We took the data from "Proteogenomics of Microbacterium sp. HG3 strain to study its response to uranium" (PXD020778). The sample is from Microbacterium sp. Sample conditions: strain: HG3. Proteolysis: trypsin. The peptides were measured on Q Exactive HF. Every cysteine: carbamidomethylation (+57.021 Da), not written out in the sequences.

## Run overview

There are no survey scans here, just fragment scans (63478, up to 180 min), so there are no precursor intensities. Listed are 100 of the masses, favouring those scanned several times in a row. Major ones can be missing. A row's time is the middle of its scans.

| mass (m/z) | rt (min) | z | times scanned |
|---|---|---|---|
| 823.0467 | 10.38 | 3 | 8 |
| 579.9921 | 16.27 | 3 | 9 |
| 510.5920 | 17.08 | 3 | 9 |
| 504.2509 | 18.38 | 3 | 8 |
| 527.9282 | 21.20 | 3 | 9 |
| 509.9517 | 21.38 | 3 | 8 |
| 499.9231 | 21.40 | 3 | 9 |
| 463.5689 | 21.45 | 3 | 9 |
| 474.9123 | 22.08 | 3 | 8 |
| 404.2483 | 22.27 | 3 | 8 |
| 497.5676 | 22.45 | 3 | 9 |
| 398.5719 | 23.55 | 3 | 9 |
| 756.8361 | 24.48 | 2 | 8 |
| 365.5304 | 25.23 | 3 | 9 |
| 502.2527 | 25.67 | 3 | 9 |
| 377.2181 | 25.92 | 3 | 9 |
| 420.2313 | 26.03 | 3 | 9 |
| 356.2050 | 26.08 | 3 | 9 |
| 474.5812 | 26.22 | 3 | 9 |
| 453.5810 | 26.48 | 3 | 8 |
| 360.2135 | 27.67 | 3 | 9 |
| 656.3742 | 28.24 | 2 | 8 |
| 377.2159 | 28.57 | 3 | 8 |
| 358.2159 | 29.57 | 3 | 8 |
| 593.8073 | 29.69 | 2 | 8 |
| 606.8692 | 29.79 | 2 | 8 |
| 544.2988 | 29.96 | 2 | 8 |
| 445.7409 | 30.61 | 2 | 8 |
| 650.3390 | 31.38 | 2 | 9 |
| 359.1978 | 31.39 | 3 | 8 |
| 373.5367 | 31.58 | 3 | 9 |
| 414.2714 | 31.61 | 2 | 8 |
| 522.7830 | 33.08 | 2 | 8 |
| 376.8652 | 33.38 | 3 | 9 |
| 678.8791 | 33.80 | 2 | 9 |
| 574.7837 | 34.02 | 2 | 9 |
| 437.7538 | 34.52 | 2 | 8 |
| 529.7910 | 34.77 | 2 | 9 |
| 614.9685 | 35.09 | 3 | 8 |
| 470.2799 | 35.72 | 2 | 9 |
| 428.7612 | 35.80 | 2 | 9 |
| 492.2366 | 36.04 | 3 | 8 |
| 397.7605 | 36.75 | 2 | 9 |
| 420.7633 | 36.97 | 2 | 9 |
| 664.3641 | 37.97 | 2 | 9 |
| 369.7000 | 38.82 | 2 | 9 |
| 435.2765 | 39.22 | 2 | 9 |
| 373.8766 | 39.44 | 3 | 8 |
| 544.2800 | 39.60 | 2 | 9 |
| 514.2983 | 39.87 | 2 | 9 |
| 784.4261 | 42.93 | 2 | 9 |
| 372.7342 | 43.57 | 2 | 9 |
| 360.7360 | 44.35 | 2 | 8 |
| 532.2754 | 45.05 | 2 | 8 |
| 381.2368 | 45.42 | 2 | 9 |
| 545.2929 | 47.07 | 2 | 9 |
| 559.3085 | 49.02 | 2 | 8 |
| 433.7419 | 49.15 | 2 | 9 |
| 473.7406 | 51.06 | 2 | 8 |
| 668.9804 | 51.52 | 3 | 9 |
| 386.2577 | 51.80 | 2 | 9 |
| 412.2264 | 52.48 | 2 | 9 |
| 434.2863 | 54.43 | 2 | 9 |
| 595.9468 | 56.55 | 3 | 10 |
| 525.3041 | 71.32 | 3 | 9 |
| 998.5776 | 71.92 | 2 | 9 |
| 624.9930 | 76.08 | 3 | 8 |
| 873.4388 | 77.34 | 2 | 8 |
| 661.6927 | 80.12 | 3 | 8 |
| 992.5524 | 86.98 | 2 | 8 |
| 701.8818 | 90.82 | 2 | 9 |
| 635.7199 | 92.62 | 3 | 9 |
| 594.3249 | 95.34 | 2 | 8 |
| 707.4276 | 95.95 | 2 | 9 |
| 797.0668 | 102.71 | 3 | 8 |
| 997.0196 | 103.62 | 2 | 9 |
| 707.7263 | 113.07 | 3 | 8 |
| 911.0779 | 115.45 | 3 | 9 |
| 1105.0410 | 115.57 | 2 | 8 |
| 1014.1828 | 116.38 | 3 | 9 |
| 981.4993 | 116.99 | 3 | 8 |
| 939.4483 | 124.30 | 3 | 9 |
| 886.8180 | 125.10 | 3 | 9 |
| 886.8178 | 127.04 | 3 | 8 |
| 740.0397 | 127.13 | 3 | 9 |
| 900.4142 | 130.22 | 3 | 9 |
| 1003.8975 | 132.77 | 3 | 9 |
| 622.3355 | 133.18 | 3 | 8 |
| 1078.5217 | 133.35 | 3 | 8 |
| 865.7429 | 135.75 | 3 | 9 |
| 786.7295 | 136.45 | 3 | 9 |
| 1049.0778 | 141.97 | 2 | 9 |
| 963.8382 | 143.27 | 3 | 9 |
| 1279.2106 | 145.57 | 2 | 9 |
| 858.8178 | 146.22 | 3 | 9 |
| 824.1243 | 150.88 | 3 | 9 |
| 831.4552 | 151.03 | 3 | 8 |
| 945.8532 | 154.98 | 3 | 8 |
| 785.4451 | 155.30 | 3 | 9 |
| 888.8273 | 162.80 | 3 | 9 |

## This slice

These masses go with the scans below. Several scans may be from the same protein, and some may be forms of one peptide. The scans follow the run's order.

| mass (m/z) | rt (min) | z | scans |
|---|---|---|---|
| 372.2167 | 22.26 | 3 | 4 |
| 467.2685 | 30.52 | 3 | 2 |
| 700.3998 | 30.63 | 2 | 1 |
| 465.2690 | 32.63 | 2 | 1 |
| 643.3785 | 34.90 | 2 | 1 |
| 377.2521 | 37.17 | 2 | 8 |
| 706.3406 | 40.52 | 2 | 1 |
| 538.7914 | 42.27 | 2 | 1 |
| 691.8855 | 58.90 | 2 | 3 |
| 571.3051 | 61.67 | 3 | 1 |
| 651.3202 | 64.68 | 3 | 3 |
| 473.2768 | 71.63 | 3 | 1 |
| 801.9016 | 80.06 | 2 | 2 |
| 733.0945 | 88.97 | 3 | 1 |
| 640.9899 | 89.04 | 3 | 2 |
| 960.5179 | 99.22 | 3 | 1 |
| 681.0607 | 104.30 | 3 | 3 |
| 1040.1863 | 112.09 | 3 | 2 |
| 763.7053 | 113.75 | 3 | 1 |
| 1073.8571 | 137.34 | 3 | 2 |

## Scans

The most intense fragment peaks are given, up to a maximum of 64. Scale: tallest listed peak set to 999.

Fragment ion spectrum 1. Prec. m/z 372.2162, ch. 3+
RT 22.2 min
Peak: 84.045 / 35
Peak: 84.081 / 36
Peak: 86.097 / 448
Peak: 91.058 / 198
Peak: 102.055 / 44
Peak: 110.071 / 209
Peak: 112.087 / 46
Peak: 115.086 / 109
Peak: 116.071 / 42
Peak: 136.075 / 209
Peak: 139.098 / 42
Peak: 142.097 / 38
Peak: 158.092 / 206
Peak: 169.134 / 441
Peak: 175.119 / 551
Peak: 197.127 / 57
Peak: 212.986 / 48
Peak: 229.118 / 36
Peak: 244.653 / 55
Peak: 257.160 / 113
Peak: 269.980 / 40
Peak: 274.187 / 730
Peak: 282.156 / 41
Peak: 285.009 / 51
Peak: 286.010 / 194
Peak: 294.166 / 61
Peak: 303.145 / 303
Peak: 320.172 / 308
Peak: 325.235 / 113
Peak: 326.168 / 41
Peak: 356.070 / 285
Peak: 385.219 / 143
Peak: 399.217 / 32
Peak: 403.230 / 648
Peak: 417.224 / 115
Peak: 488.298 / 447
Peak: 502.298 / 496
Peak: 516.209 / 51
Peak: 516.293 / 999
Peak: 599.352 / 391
Peak labels:
  175.119 y1 +R
  274.187 y2 +V
  403.230 y3 +E
  502.298 y4 +V
  599.352 y5 +P
  320.172 b2 +YR
  417.224 b3 +P
  516.293 b4 +V
  158.092 y1-NH3
  257.160 y2-NH3
  385.219 y3-H2O
  303.145 b2-NH3
  399.217 b3-H2O
  488.298 a4
  169.134 internal PV-CO
  197.127 internal PV
  229.118 internal VE
  84.045 immonium E-H2O
  102.055 immonium E
  112.087 immonium R-NH3
  136.075 immonium Y
Possible identities:
* YRPVPVEVR - firm
Source protein: Proline dehydrogenase family protein (NMQ05_15905, A0ACD4B523, Microbacterium maritypicum)

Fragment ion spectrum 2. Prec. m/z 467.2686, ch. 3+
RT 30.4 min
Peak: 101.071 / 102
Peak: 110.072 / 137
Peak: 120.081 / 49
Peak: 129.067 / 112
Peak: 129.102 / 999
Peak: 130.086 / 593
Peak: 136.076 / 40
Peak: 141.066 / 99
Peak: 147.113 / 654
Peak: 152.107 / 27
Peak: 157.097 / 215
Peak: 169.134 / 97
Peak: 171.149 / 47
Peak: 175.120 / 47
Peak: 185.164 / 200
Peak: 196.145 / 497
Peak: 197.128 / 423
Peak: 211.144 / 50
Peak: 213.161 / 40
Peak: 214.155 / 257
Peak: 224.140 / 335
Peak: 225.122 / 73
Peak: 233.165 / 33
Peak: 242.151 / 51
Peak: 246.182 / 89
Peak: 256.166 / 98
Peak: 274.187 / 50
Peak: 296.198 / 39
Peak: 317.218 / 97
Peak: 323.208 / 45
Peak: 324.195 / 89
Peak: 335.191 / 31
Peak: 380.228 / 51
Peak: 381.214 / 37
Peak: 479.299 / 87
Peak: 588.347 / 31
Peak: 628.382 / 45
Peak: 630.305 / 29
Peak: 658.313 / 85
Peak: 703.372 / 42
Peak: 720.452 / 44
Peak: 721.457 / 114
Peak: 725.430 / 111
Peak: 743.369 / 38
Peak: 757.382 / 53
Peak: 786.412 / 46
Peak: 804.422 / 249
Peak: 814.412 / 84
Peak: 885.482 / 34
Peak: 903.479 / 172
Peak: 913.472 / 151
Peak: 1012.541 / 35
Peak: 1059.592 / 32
Peak labels:
  147.113 y1 +K
  246.182 y2 +V
  317.218 y3 +A
  588.347 y5 +RD
  703.372 y6 +D
  804.422 y7 +T
  903.479 y8 +V
  1059.592 y10 +GV
  242.151 b2 +QL
  129.102 y1-H2O
  130.086 y1-NH3
  786.412 y7-H2O
  885.482 y8-H2O
  224.140 b2-H2O
  225.122 b2-NH3
  323.208 b3-H2O
  324.195 b3-NH3
  380.228 b4-H2O
  381.214 b4-NH3
  479.299 b5-H2O
  101.071 a1
  214.155 a2
  157.097 internal VG
  185.164 internal LV-CO
  213.161 internal LV
  256.166 internal VGV
Possible identities:
* QLVGVVTDRDAVK - firm
Source protein: Betaine/proline/choline family ABC transporter ATP-binding protein (NMQ05_00690, A0ACD4B6F9, Microbacterium maritypicum)

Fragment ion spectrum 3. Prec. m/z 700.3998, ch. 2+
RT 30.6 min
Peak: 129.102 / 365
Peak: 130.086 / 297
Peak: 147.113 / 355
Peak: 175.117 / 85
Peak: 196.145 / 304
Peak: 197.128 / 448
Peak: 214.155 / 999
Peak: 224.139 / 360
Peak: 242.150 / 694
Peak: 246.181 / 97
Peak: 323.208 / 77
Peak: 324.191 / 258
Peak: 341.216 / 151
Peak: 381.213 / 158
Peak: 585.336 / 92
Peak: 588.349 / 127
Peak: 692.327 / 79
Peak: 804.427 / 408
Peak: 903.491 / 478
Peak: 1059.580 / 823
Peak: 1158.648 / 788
Same neutral mass as scan 2, in a different charge state and at about the same time. Recurring here: that scan's b2, y1, y2, y5, y7, y8 and y10.
Peak labels:
  147.113 y1 +K
  246.181 y2 +V
  588.349 y5 +RDA
  804.427 y7 +TD
  903.491 y8 +V
  1059.580 y10 +GV
  1158.648 y11 +V
  242.150 b2 +QL
  341.216 b3 +V
  129.102 y1-H2O
  130.086 y1-NH3
  224.139 b2-H2O
  323.208 b3-H2O
  324.191 b3-NH3
  381.213 b4-NH3
  214.155 a2
Possible identities:
* QLVGVVTDRDAVK - firm
Source protein: Betaine/proline/choline family ABC transporter ATP-binding protein (NMQ05_00690, A0ACD4B6F9, Microbacterium maritypicum)

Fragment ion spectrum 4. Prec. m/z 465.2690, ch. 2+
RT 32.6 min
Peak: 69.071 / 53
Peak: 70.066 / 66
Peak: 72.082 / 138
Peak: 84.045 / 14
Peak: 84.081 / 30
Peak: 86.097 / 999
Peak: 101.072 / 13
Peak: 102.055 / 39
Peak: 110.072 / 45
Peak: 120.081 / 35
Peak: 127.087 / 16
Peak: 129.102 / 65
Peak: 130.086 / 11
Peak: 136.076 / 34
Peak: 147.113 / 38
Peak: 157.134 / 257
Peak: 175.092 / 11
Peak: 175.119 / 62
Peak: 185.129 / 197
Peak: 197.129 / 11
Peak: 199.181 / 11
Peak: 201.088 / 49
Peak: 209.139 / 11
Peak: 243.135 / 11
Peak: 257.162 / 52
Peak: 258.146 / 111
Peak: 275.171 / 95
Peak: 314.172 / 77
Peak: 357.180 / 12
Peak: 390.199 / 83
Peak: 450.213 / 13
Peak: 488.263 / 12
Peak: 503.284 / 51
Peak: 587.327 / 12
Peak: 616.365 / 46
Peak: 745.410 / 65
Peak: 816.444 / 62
Peak labels:
  147.113 y1 +K
  275.171 y2 +Q
  390.199 y3 +D
  503.284 y4 +I
  616.365 y5 +L
  745.410 y6 +E
  816.444 y7 +A
  185.129 b2 +IA
  314.172 b3 +E
  129.102 y1-H2O
  130.086 y1-NH3
  257.162 y2-H2O
  258.146 y2-NH3
  157.134 a2
  201.088 internal AE
  243.135 internal EL
  84.045 immonium E-H2O
  84.081 immonium K-NH3
  86.097 immonium L/I
  101.072 immonium Q
  102.055 immonium E
Possible identities:
* IAELIDQK - firm
Source protein: DEAD/DEAH box helicase (NMQ05_10520, A0ACD4B272, Microbacterium maritypicum)

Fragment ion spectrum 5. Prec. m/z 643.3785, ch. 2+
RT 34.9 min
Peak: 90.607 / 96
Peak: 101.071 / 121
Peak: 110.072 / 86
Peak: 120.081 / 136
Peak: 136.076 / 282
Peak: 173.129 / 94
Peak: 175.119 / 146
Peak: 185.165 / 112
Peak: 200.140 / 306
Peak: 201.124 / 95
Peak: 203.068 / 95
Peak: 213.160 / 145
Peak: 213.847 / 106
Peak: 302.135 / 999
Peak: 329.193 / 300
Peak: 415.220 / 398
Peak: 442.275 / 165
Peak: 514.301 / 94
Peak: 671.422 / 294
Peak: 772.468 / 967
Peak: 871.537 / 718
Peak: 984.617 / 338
Peak labels:
  175.119 y1 +R
  329.193 y3 +PG
  442.275 y4 +L
  671.422 y6 +TK
  772.468 y7 +T
  871.537 y8 +V
  984.617 y9 +I
  203.068 b2 +SD
  302.135 b3 +V
  415.220 b4 +I
  173.129 internal VT-CO
  185.165 internal VI-CO
  201.124 internal VT
  213.160 internal VI
Possible identities:
* SDVIVTTKLPGR - firm

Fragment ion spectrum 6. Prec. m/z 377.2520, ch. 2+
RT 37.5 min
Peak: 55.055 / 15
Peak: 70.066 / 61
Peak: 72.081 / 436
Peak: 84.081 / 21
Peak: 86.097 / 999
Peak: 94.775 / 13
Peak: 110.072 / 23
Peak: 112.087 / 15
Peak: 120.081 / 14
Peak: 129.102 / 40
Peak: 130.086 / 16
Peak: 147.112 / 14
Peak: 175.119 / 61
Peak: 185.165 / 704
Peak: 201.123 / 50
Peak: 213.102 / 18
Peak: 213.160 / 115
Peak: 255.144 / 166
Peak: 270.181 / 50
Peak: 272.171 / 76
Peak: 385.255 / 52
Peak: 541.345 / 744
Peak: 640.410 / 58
Peak labels:
  175.119 y1 +R
  272.171 y2 +P
  385.255 y3 +I
  541.345 y5 +GV
  640.410 y6 +V
  213.160 b2 +LV
  270.181 b3 +G
  255.144 y2-NH3
  185.165 a2
  70.066 immonium P
  72.081 immonium V
  86.097 immonium L/I
  112.087 immonium R-NH3
Possible identities:
* LVGVIPR - firm
Source protein: Betaine/proline/choline family ABC transporter ATP-binding protein (NMQ05_00690, A0ACD4B6F9, Microbacterium maritypicum)

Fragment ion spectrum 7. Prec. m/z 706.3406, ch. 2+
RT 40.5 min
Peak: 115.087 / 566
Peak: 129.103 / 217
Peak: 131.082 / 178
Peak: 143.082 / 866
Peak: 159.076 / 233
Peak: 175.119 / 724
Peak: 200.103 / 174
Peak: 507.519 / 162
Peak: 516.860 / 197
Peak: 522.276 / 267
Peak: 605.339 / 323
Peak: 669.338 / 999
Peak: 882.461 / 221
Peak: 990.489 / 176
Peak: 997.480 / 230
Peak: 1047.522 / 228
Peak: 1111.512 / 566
Peak labels:
  175.119 y1 +R
  522.276 y4 +TM[Oxidation]V
  669.338 y5 +F
  882.461 y7 +NV
  997.480 y8 +D
  1111.512 y10 +GG
  143.082 b2 +AA
  200.103 b3 +G
  605.339 y5-CH4SO
  1047.522 y10-CH4SO
  115.087 a2
  131.082 internal GT-CO
  159.076 internal GT
Possible identities:
* AAGTGGDNVFTM[Oxidation]VR - good
Source protein: DEAD/DEAH box helicase (NMQ05_10520, A0ACD4B272, Microbacterium maritypicum)

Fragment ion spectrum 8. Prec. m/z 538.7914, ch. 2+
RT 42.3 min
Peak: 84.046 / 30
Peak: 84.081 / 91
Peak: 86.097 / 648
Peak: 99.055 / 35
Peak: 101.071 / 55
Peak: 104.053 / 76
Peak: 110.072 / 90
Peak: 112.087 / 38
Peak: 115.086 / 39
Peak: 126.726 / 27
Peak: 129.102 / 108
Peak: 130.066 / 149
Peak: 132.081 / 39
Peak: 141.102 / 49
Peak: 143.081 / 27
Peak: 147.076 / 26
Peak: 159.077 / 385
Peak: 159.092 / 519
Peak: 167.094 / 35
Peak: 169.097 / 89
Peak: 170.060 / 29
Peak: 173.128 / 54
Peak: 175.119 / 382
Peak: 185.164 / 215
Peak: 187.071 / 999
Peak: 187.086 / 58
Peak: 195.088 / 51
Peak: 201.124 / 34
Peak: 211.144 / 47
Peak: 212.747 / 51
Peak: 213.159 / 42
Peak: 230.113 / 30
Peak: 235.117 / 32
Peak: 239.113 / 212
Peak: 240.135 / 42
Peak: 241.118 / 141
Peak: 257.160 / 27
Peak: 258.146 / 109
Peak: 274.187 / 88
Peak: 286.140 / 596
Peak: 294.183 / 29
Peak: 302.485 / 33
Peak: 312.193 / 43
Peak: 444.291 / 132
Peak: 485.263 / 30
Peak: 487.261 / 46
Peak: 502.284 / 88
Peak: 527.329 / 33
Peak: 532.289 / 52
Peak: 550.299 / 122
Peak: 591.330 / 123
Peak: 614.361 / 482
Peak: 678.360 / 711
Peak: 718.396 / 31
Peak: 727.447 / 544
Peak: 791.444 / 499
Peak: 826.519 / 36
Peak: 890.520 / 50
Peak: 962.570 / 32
Peak labels:
  175.119 y1 +R
  274.187 y2 +V
  444.291 y4 +GI
  591.330 y5 +M[Oxidation]
  678.360 y6 +S
  791.444 y7 +I
  890.520 y8 +V
  187.071 b2 +DA
  286.140 b3 +V
  257.160 y2-NH3
  527.329 y5-CH4SO
  614.361 y6-CH4SO
  727.447 y7-CH4SO
  826.519 y8-CH4SO
  159.077 a2
  258.146 a3
  173.128 internal IS-CO
  185.164 internal VI-CO
  201.124 internal IS
  213.159 internal VI
  86.097 immonium L/I
  104.053 immonium M
  112.087 immonium R-NH3
Possible identities:
* DAVISM[Oxidation]GIVR - firm
Source protein: DEAD/DEAH box helicase (NMQ05_10520, A0ACD4B272, Microbacterium maritypicum)

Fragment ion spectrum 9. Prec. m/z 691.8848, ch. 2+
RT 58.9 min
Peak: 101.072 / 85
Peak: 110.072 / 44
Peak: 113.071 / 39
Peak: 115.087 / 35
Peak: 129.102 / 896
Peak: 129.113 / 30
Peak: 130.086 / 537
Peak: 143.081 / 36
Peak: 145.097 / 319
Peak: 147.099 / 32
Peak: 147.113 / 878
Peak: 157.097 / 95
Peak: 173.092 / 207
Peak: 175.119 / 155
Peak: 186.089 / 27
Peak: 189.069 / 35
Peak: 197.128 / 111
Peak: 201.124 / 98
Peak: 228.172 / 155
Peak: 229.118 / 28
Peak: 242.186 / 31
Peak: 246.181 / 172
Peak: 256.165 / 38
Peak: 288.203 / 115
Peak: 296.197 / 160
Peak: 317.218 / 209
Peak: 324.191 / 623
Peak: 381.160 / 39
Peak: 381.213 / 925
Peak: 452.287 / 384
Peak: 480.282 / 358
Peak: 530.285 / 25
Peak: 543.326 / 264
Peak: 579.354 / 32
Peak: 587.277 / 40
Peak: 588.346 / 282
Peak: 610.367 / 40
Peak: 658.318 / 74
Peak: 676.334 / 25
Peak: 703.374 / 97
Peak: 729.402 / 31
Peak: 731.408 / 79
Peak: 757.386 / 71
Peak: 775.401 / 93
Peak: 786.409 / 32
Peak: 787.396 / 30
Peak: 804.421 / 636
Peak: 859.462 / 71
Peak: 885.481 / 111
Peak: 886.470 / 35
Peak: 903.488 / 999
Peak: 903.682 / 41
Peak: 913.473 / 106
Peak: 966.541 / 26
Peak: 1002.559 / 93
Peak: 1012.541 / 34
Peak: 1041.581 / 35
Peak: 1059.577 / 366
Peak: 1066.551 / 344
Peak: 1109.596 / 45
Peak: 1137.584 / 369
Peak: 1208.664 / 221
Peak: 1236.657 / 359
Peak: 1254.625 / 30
Against scan 2, this peptide measures about 17.03 Da lighter. The peaks in common include that scan's y1, y2, y3, y5, y6, y7, y8 and y10.
Peak labels:
  147.113 y1 +K
  246.181 y2 +V
  317.218 y3 +A
  588.346 y5 +RD
  703.374 y6 +D
  804.421 y7 +T
  903.488 y8 +V
  1002.559 y9 +V
  1059.577 y10 +G
  324.191 b3 +[Gln->pyro-Glu]-QLV
  381.213 b4 +G
  480.282 b5 +V
  579.354 b6 +V
  1066.551 b10
  1137.584 b11 +A
  1236.657 b12 +V
  129.102 y1-H2O
  130.086 y1-NH3
  228.172 y2-H2O
  786.409 y7-H2O
  787.396 y7-NH3
  885.481 y8-H2O
  886.470 y8-NH3
  197.128 a2
  296.197 a3
  452.287 a5
  1109.596 a11
  1208.664 a12
  157.097 internal VG
  201.124 internal VT
  256.165 internal VGV
  101.072 immonium Q
  129.113 immonium R
Possible identities:
* [Gln->pyro-Glu]-QLVGVVTDRDAVK - firm
Source protein: Betaine/proline/choline family ABC transporter ATP-binding protein (NMQ05_00690, A0ACD4B6F9, Microbacterium maritypicum)

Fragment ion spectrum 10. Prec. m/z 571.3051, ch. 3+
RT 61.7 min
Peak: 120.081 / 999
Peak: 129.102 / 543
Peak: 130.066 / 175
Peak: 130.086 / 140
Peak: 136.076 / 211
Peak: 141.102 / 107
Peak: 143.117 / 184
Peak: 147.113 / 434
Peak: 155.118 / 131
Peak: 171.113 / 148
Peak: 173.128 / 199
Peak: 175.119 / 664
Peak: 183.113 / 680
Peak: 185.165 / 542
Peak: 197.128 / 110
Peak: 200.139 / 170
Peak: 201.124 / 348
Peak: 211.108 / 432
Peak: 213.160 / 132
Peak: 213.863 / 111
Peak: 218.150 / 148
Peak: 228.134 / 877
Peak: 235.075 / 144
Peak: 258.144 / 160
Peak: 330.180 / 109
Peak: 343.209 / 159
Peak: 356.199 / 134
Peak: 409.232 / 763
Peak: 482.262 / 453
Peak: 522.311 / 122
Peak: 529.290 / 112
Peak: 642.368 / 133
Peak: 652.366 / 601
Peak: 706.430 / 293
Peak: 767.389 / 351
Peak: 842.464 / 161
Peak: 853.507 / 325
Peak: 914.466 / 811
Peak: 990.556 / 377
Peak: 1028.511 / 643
Peak labels:
  175.119 y1 +R
  409.232 y3 +PH
  522.311 y4 +L
  706.430 y6 +AL
  853.507 y7 +F
  990.556 y8 +H
  201.124 b2 +IS
  183.113 b2-H2O
  173.128 a2
  120.081 immonium F
Possible identities:
* ISM[Oxidation]VFQHFALLPHR - good
Source protein: Betaine/proline/choline family ABC transporter ATP-binding protein (NMQ05_00690, A0ACD4B6F9, Microbacterium maritypicum)

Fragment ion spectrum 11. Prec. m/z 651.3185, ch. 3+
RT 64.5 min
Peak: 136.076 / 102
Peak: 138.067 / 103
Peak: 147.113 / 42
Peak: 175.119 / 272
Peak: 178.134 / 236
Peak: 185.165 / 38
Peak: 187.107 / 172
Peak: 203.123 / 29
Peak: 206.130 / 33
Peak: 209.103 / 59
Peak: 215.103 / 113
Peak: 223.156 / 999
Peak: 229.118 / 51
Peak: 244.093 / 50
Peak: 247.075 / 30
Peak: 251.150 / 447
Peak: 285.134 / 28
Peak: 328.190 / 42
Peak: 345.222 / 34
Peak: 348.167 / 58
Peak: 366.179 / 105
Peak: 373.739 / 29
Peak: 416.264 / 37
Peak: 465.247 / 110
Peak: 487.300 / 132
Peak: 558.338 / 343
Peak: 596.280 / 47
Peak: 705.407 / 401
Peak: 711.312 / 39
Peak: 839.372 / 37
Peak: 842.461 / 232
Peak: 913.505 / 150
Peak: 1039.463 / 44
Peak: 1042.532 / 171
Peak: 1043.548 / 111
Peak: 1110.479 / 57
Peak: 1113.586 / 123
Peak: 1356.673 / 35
Peak labels:
  175.119 y1 +R
  345.222 y3 +GI
  416.264 y4 +A
  487.300 y5 +A
  558.338 y6 +A
  705.407 y7 +F
  842.461 y8 +H
  913.505 y9 +A
  1042.532 y10 +E
  1113.586 y11 +A
  1356.673 y13 +DQ
  251.150 b2 +HI
  366.179 b3 +D
  465.247 b4 +V
  596.280 b5 +M
  711.312 b6 +D
  839.372 b7 +Q
  1039.463 b9 +AE
  1110.479 b10 +A
  348.167 b3-H2O
  223.156 a2
  187.107 internal DV-CO
  209.103 internal AH
  215.103 internal DV
  229.118 internal ID
  244.093 internal DQ
  247.075 internal MD
  285.134 internal HF
  328.190 internal IDV
Possible identities:
* HIDVMDQAEAHFAAAGIR - firm
Source protein: DEAD/DEAH box helicase (NMQ05_10520, A0ACD4B272, Microbacterium maritypicum)

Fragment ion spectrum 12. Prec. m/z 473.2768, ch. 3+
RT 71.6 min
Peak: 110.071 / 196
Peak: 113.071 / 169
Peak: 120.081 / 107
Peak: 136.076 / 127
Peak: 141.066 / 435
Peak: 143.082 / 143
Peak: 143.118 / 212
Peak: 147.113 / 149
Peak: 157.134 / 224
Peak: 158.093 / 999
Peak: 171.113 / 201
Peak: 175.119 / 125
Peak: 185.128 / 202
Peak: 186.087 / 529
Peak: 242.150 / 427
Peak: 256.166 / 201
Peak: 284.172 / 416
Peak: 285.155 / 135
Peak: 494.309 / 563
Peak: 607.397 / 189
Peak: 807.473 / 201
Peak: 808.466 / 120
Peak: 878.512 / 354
Peak labels:
  147.113 y1 +K
  284.172 y2 +H
  494.309 y4 +PL
  607.397 y5 +L
  807.473 y7 +AE
  878.512 y8 +A
  186.087 b2 +NA
  285.155 b3 +V
  158.093 a2
  143.082 internal AA
  143.118 internal AV-CO
  157.134 internal AL-CO
  171.113 internal AV
  185.128 internal AL
  242.150 internal AVA
  256.166 internal AAL
  110.071 immonium H
Possible identities:
* NAVAALAAELPLHK - firm

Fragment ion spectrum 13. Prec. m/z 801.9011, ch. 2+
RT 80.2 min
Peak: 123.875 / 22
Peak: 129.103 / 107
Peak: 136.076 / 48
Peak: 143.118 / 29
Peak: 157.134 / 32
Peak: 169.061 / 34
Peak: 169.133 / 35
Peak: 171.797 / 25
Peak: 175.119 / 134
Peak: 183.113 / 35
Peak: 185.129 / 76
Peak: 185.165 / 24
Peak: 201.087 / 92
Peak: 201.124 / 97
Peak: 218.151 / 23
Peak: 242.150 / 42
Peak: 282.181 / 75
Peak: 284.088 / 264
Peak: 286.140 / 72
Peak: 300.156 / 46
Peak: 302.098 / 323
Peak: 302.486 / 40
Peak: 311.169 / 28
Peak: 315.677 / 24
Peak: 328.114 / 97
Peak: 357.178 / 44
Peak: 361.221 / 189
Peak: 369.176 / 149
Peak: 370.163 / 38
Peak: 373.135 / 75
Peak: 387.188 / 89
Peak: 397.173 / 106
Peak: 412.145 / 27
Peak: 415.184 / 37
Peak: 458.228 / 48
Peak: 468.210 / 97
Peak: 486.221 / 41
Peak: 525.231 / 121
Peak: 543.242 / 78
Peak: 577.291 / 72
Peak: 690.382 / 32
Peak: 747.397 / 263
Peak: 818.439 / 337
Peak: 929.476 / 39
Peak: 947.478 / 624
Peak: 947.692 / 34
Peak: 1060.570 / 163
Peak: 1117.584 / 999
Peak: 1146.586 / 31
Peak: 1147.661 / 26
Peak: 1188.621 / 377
Peak labels:
  175.119 y1 +R
  361.221 y3 +SV
  577.291 y5 +TD
  690.382 y6 +L
  747.397 y7 +G
  818.439 y8 +A
  947.478 y9 +E
  1060.570 y10 +I
  1117.584 y11 +G
  1188.621 y12 +A
  302.098 b3 +EGD
  415.184 b4 +L
  486.221 b5 +A
  543.242 b6 +G
  929.476 y9-H2O
  169.061 b2-H2O
  284.088 b3-H2O
  397.173 b4-H2O
  468.210 b5-H2O
  525.231 b6-H2O
  387.188 a4
  458.228 a5
  157.134 internal LA-CO
  185.129 internal LA
  201.087 internal EA
  242.150 internal LAG
  286.140 internal GDL
  300.156 internal DLA
  357.178 internal GDLA
Possible identities:
* EGDLAGIEAGLTDSVR - firm
Source protein: PadR family transcriptional regulator (NMQ05_02115, A0ACD4B7I6, Microbacterium maritypicum)

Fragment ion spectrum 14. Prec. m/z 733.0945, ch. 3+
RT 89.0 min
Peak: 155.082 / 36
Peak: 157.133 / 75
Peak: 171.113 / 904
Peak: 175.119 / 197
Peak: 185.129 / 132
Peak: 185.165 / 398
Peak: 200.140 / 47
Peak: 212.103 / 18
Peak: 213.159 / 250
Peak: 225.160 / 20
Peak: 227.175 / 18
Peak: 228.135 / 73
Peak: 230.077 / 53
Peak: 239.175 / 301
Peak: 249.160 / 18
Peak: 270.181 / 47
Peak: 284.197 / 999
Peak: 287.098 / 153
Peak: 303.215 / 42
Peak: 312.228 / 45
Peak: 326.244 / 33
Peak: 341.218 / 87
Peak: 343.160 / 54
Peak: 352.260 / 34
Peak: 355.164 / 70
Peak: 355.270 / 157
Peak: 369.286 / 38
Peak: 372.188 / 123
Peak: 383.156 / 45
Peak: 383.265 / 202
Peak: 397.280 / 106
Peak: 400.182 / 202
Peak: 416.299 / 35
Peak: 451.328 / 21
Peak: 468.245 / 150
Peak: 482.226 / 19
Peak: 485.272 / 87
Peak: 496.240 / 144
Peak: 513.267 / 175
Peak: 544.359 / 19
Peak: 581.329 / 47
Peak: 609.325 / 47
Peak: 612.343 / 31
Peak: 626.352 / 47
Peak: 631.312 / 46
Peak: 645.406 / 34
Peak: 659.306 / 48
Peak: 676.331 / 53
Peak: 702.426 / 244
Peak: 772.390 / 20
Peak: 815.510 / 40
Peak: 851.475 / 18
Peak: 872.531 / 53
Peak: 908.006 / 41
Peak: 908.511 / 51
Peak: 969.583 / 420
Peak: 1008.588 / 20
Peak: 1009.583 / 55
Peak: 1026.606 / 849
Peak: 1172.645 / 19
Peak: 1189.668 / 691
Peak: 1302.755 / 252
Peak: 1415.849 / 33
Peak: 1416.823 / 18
Peak labels:
  175.119 y1 +R
  303.215 y2 +K
  416.299 y3 +L
  544.359 y4 +Q
  645.406 y5 +T
  702.426 y6 +G
  815.510 y7 +L
  872.531 y8 +G
  969.583 y9 +P
  1026.606 y10 +G
  1189.668 y11 +Y
  1302.755 y12 +L
  1415.849 y13 +L
  851.475 y16(2+) +GDN
  908.006 y17(2+) +L
  171.113 b2 +VA
  284.197 b3 +L
  383.265 b4 +V
  200.140 y3-NH3(2+)
  1008.588 y10-H2O
  1009.583 y10-NH3
  1172.645 y11-NH3
  355.270 a4
  155.082 internal GP
  157.133 internal AL-CO
  185.129 internal AL
  185.165 internal LV-CO
  212.103 internal GPG
  213.159 internal LV
  227.175 internal LL
  228.135 internal NL
  230.077 internal DN
  270.181 internal VLG
  287.098 internal GDN
  326.244 internal LVL
  341.218 internal NLL
  343.160 internal DNL
  397.280 internal ALVL
  400.182 internal LGDN
  908.511 y17(2+)+i
Possible identities:
* VALVLGDNLLYGPGLGTQLKR - firm
Source protein: Glucose-1-phosphate thymidylyltransferase (rfbA, A0AAD3X119, Microbacterium maritypicum)

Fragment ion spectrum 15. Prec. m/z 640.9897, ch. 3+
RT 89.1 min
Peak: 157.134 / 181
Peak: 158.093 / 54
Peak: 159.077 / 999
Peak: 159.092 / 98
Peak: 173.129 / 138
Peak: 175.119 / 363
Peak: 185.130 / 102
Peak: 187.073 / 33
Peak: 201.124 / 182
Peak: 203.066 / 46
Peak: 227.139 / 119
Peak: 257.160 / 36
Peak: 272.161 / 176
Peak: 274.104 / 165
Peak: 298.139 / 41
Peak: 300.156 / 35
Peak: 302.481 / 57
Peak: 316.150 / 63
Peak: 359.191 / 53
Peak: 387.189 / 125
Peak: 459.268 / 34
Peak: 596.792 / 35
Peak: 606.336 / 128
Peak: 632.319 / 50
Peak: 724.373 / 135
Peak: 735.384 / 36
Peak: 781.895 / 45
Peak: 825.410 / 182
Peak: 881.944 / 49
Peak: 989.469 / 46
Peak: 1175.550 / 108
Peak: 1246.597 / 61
Peak labels:
  175.119 y1 +R
  459.268 y4 +GQV
  606.336 y5 +F
  735.384 y6 +E
  596.792 y9(2+) +WDR
  632.319 y10(2+) +A
  724.373 y12(2+) +AL
  781.895 y13(2+) +D
  825.410 y14(2+) +S
  881.944 y15(2+) +L
  159.077 b2 +SA
  272.161 b3 +L
  359.191 b4 +S
  158.093 y1-NH3
  257.160 y2-NH3
  989.469 y8-NH3
  1175.550 y9-NH3
  1246.597 y10-NH3
  157.134 internal AL-CO
  173.129 internal LS-CO
  185.130 internal AL
  187.073 internal DA
  201.124 internal LS
  203.066 internal SD
  274.104 internal SDA
  298.139 internal LSD-H2O
  300.156 internal DAL
  316.150 internal LSD
  387.189 internal ALSD
  159.092 immonium W
Possible identities:
* SALSDALAWDREFGQVR - firm
Source protein: Proline dehydrogenase family protein (NMQ05_15905, A0ACD4B523, Microbacterium maritypicum)

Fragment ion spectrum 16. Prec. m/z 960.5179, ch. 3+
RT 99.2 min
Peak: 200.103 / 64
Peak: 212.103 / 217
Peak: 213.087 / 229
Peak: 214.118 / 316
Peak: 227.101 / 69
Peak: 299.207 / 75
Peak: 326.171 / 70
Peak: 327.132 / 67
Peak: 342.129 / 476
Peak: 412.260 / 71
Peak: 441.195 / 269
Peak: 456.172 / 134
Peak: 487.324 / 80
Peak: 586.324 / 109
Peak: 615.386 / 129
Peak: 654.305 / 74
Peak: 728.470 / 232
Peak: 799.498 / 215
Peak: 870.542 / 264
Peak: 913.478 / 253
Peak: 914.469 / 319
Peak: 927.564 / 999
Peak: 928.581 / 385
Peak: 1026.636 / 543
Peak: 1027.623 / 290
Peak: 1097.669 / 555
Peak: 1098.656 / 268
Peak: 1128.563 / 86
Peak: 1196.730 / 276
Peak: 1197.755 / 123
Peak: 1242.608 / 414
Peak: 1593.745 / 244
Peak labels: none made
Possible identities: no reliable match

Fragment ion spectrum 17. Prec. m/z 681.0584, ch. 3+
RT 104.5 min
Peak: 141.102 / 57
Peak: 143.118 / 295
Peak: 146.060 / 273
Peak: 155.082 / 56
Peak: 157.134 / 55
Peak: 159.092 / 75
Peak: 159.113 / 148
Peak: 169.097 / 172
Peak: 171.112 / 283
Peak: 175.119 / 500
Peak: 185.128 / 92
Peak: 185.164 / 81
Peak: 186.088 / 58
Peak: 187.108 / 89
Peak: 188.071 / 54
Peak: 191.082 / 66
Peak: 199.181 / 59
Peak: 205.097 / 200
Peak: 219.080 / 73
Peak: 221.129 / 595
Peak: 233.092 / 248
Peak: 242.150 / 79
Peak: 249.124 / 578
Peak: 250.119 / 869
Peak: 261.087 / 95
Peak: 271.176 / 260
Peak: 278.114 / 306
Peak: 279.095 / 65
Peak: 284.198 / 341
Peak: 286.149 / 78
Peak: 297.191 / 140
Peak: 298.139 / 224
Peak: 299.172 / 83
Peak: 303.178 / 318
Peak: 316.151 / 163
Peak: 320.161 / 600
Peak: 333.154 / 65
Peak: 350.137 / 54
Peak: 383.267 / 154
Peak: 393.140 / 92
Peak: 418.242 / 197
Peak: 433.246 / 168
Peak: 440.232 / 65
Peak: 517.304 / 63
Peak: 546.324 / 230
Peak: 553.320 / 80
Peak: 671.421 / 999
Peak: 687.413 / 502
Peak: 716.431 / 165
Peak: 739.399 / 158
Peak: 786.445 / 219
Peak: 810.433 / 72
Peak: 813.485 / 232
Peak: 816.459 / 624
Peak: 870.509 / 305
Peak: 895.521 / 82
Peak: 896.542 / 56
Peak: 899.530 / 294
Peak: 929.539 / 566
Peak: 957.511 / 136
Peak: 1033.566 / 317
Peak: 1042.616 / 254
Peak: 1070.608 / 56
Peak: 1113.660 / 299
Compared with scan 14, the neutral mass is about 156.11 Da lighter. Recurring here: scan 14's b2, b3 and b4. Shifted by that mass: scan 14's y6 to 546.324 (y5 here), y8 to 716.431 (y7 here), y9 to 813.485 (y8 here), y10 to 870.509 (y9 here), y11 to 1033.566 (y10 here).
Peak labels:
  546.324 y5
  716.431 y7 +GL
  813.485 y8 +P
  870.509 y9 +G
  1033.566 y10 +Y
  171.112 b2 +VA
  284.198 b3 +L
  383.267 b4 +V
  895.521 b9
  143.118 a2
Possible identities:
* VALVLGDNLLYGPGLGTQLK - good
Source protein: Glucose-1-phosphate thymidylyltransferase (rfbA, A0AAD3X119, Microbacterium maritypicum)
Looks chimeric with: TFALLEGLVATAR/2 at m/z 681.39, with y1 175.119, b2 249.124, b3 320.161, y4 418.242, b4 433.246, y7 687.413, y8 816.459, y9 929.539, y11 1113.660

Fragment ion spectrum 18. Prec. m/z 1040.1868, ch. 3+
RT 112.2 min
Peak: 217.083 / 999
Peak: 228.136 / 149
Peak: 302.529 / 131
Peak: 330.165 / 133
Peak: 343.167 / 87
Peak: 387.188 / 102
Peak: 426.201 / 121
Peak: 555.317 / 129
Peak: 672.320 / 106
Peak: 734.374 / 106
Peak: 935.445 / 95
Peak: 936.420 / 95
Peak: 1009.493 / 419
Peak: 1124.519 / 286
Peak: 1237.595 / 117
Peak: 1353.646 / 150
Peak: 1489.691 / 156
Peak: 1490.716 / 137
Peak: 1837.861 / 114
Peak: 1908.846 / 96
Peak labels:
  734.374 y6
  1009.493 y9 +GFA
  1124.519 y10 +D
  1237.595 y11 +I
  1489.691 y13 +HD
  1908.846 y17
  217.083 b2 +SE
  330.165 b3 +L
  387.188 b4 +G
  672.320 b7 +GLD
  935.445 y8-NH3
  426.201 b5-H2O
  228.136 internal LN
Possible identities:
* SELGGLDVLVLNAGYQHDIDGFASLETER - good

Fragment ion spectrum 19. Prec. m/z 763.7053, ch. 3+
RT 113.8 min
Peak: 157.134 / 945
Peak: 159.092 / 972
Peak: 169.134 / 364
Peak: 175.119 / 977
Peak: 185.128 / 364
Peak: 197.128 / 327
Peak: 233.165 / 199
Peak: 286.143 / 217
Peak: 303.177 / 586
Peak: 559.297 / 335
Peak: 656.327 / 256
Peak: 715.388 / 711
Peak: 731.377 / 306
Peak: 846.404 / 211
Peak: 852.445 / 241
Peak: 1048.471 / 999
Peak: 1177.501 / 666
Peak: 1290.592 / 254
Peak labels:
  175.119 y1 +R
  303.177 y2 +Q
  731.377 y5 +EWL
  846.404 y6 +D
  1048.471 y8 +SD
  1177.501 y9 +E
  1290.592 y10 +L
  185.128 b2 +AL
  656.327 b7
  852.445 b9 +PV
  157.134 a2
  169.134 internal PV-CO
  197.128 internal PV
  159.092 immonium W
Possible identities:
* ALGDLDAPVFLESDDEWLQR - firm
Source protein: Proline dehydrogenase family protein (NMQ05_15905, A0ACD4B523, Microbacterium maritypicum)

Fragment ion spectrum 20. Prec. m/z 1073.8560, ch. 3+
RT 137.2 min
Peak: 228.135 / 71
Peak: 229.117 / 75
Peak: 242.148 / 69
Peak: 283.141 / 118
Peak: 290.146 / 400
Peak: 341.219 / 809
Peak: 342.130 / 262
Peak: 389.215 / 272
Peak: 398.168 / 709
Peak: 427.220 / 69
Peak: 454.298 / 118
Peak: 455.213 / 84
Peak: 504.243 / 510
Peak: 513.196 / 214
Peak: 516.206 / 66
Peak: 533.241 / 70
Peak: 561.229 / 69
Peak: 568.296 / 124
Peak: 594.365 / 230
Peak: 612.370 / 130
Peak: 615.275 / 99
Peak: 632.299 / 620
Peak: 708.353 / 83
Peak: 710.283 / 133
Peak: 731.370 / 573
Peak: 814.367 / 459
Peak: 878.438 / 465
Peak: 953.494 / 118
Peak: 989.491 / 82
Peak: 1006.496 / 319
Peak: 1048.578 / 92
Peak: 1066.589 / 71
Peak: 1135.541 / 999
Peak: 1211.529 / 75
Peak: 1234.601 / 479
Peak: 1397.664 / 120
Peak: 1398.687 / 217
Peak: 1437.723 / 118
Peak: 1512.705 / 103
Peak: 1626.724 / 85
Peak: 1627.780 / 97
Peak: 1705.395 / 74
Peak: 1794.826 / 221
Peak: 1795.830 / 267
Peak labels:
  290.146 y2 +DR
  389.215 y3 +V
  504.243 y4 +D
  632.299 y5 +Q
  731.370 y6 +V
  878.438 y7 +F
  1006.496 y8 +Q
  1135.541 y9 +E
  1234.601 y10 +V
  1397.664 y11 +Y
  1512.705 y12 +D
  1626.724 y13 +N
  1794.826 y15 +PA
  341.219 b3 +IVQ
  454.298 b4 +I
  612.370 b6 +GT
  953.494 b9 +PED
  1066.589 b10 +I
  615.275 y5-NH3
  594.365 b6-H2O
  1048.578 b10-H2O
  228.135 internal VQ
  229.117 internal DI
  242.148 internal QI
  283.141 internal PAN
  342.130 internal PED
  398.168 internal DPAN
  455.213 internal PEDI
  561.229 internal PANDY
  568.296 internal PEDIL
  1795.830 y15+i
Possible identities:
* IVQIGTPEDILMDPANDYVEQFVQDVDR - firm
Source protein: Betaine/proline/choline family ABC transporter ATP-binding protein (NMQ05_00690, A0ACD4B6F9, Microbacterium maritypicum)

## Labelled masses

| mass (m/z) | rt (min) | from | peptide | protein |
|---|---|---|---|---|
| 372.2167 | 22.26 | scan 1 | YRPVPVEVR | Proline dehydrogenase family protein (A0ACD4B523) |
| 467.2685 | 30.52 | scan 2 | QLVGVVTDRDAVK | Betaine/proline/choline family ABC transporter ATP-binding protein (A0ACD4B6F9) |
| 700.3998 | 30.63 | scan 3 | QLVGVVTDRDAVK | Betaine/proline/choline family ABC transporter ATP-binding protein (A0ACD4B6F9) |
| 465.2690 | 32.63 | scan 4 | IAELIDQK | DEAD/DEAH box helicase (A0ACD4B272) |
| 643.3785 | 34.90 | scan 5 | SDVIVTTKLPGR | - |
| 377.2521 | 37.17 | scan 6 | LVGVIPR | Betaine/proline/choline family ABC transporter ATP-binding protein (A0ACD4B6F9) |
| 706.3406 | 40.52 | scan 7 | AAGTGGDNVFTM[Oxidation]VR | DEAD/DEAH box helicase (A0ACD4B272) |
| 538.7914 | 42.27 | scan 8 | DAVISM[Oxidation]GIVR | DEAD/DEAH box helicase (A0ACD4B272) |
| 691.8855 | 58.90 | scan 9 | [Gln->pyro-Glu]-QLVGVVTDRDAVK | Betaine/proline/choline family ABC transporter ATP-binding protein (A0ACD4B6F9) |
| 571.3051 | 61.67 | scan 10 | ISM[Oxidation]VFQHFALLPHR | Betaine/proline/choline family ABC transporter ATP-binding protein (A0ACD4B6F9) |
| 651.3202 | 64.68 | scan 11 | HIDVMDQAEAHFAAAGIR | DEAD/DEAH box helicase (A0ACD4B272) |
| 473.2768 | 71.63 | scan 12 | NAVAALAAELPLHK | - |
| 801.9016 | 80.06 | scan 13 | EGDLAGIEAGLTDSVR | PadR family transcriptional regulator (A0ACD4B7I6) |
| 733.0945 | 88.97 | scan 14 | VALVLGDNLLYGPGLGTQLKR | rfbA |
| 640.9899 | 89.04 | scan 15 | SALSDALAWDREFGQVR | Proline dehydrogenase family protein (A0ACD4B523) |
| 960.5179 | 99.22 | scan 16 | unassigned | - |
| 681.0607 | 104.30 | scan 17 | VALVLGDNLLYGPGLGTQLK | rfbA |
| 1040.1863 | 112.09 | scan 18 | SELGGLDVLVLNAGYQHDIDGFASLETER | - |
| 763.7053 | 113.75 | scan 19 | ALGDLDAPVFLESDDEWLQR | Proline dehydrogenase family protein (A0ACD4B523) |
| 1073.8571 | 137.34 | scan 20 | IVQIGTPEDILMDPANDYVEQFVQDVDR | Betaine/proline/choline family ABC transporter ATP-binding protein (A0ACD4B6F9) |

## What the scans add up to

- Scans 1, 15 and 19: 3 peptides of Proline dehydrogenase family protein (NMQ05_15905, A0ACD4B523, Microbacterium maritypicum). These scans cover residues 1033-1049, 1063-1071 and 1110-1129 of its 1216 residues.
- Scans 2, 3, 6, 9, 10 and 20: 4 peptides of Betaine/proline/choline family ABC transporter ATP-binding protein (NMQ05_00690, A0ACD4B6F9, Microbacterium maritypicum). These scans cover residues 107-120, 242-269, 315-327 and 376-382 of its 433 residues.
- Scans 4, 7, 8 and 11: 4 peptides of DEAD/DEAH box helicase (NMQ05_10520, A0ACD4B272, Microbacterium maritypicum). These scans cover residues 430-439, 519-532, 562-579 and 670-677 of its 714 residues.
- Scans 14 and 17: 2 peptides of Glucose-1-phosphate thymidylyltransferase (rfbA, A0AAD3X119, Microbacterium maritypicum). These scans cover residues 102-122 of its 290 residues.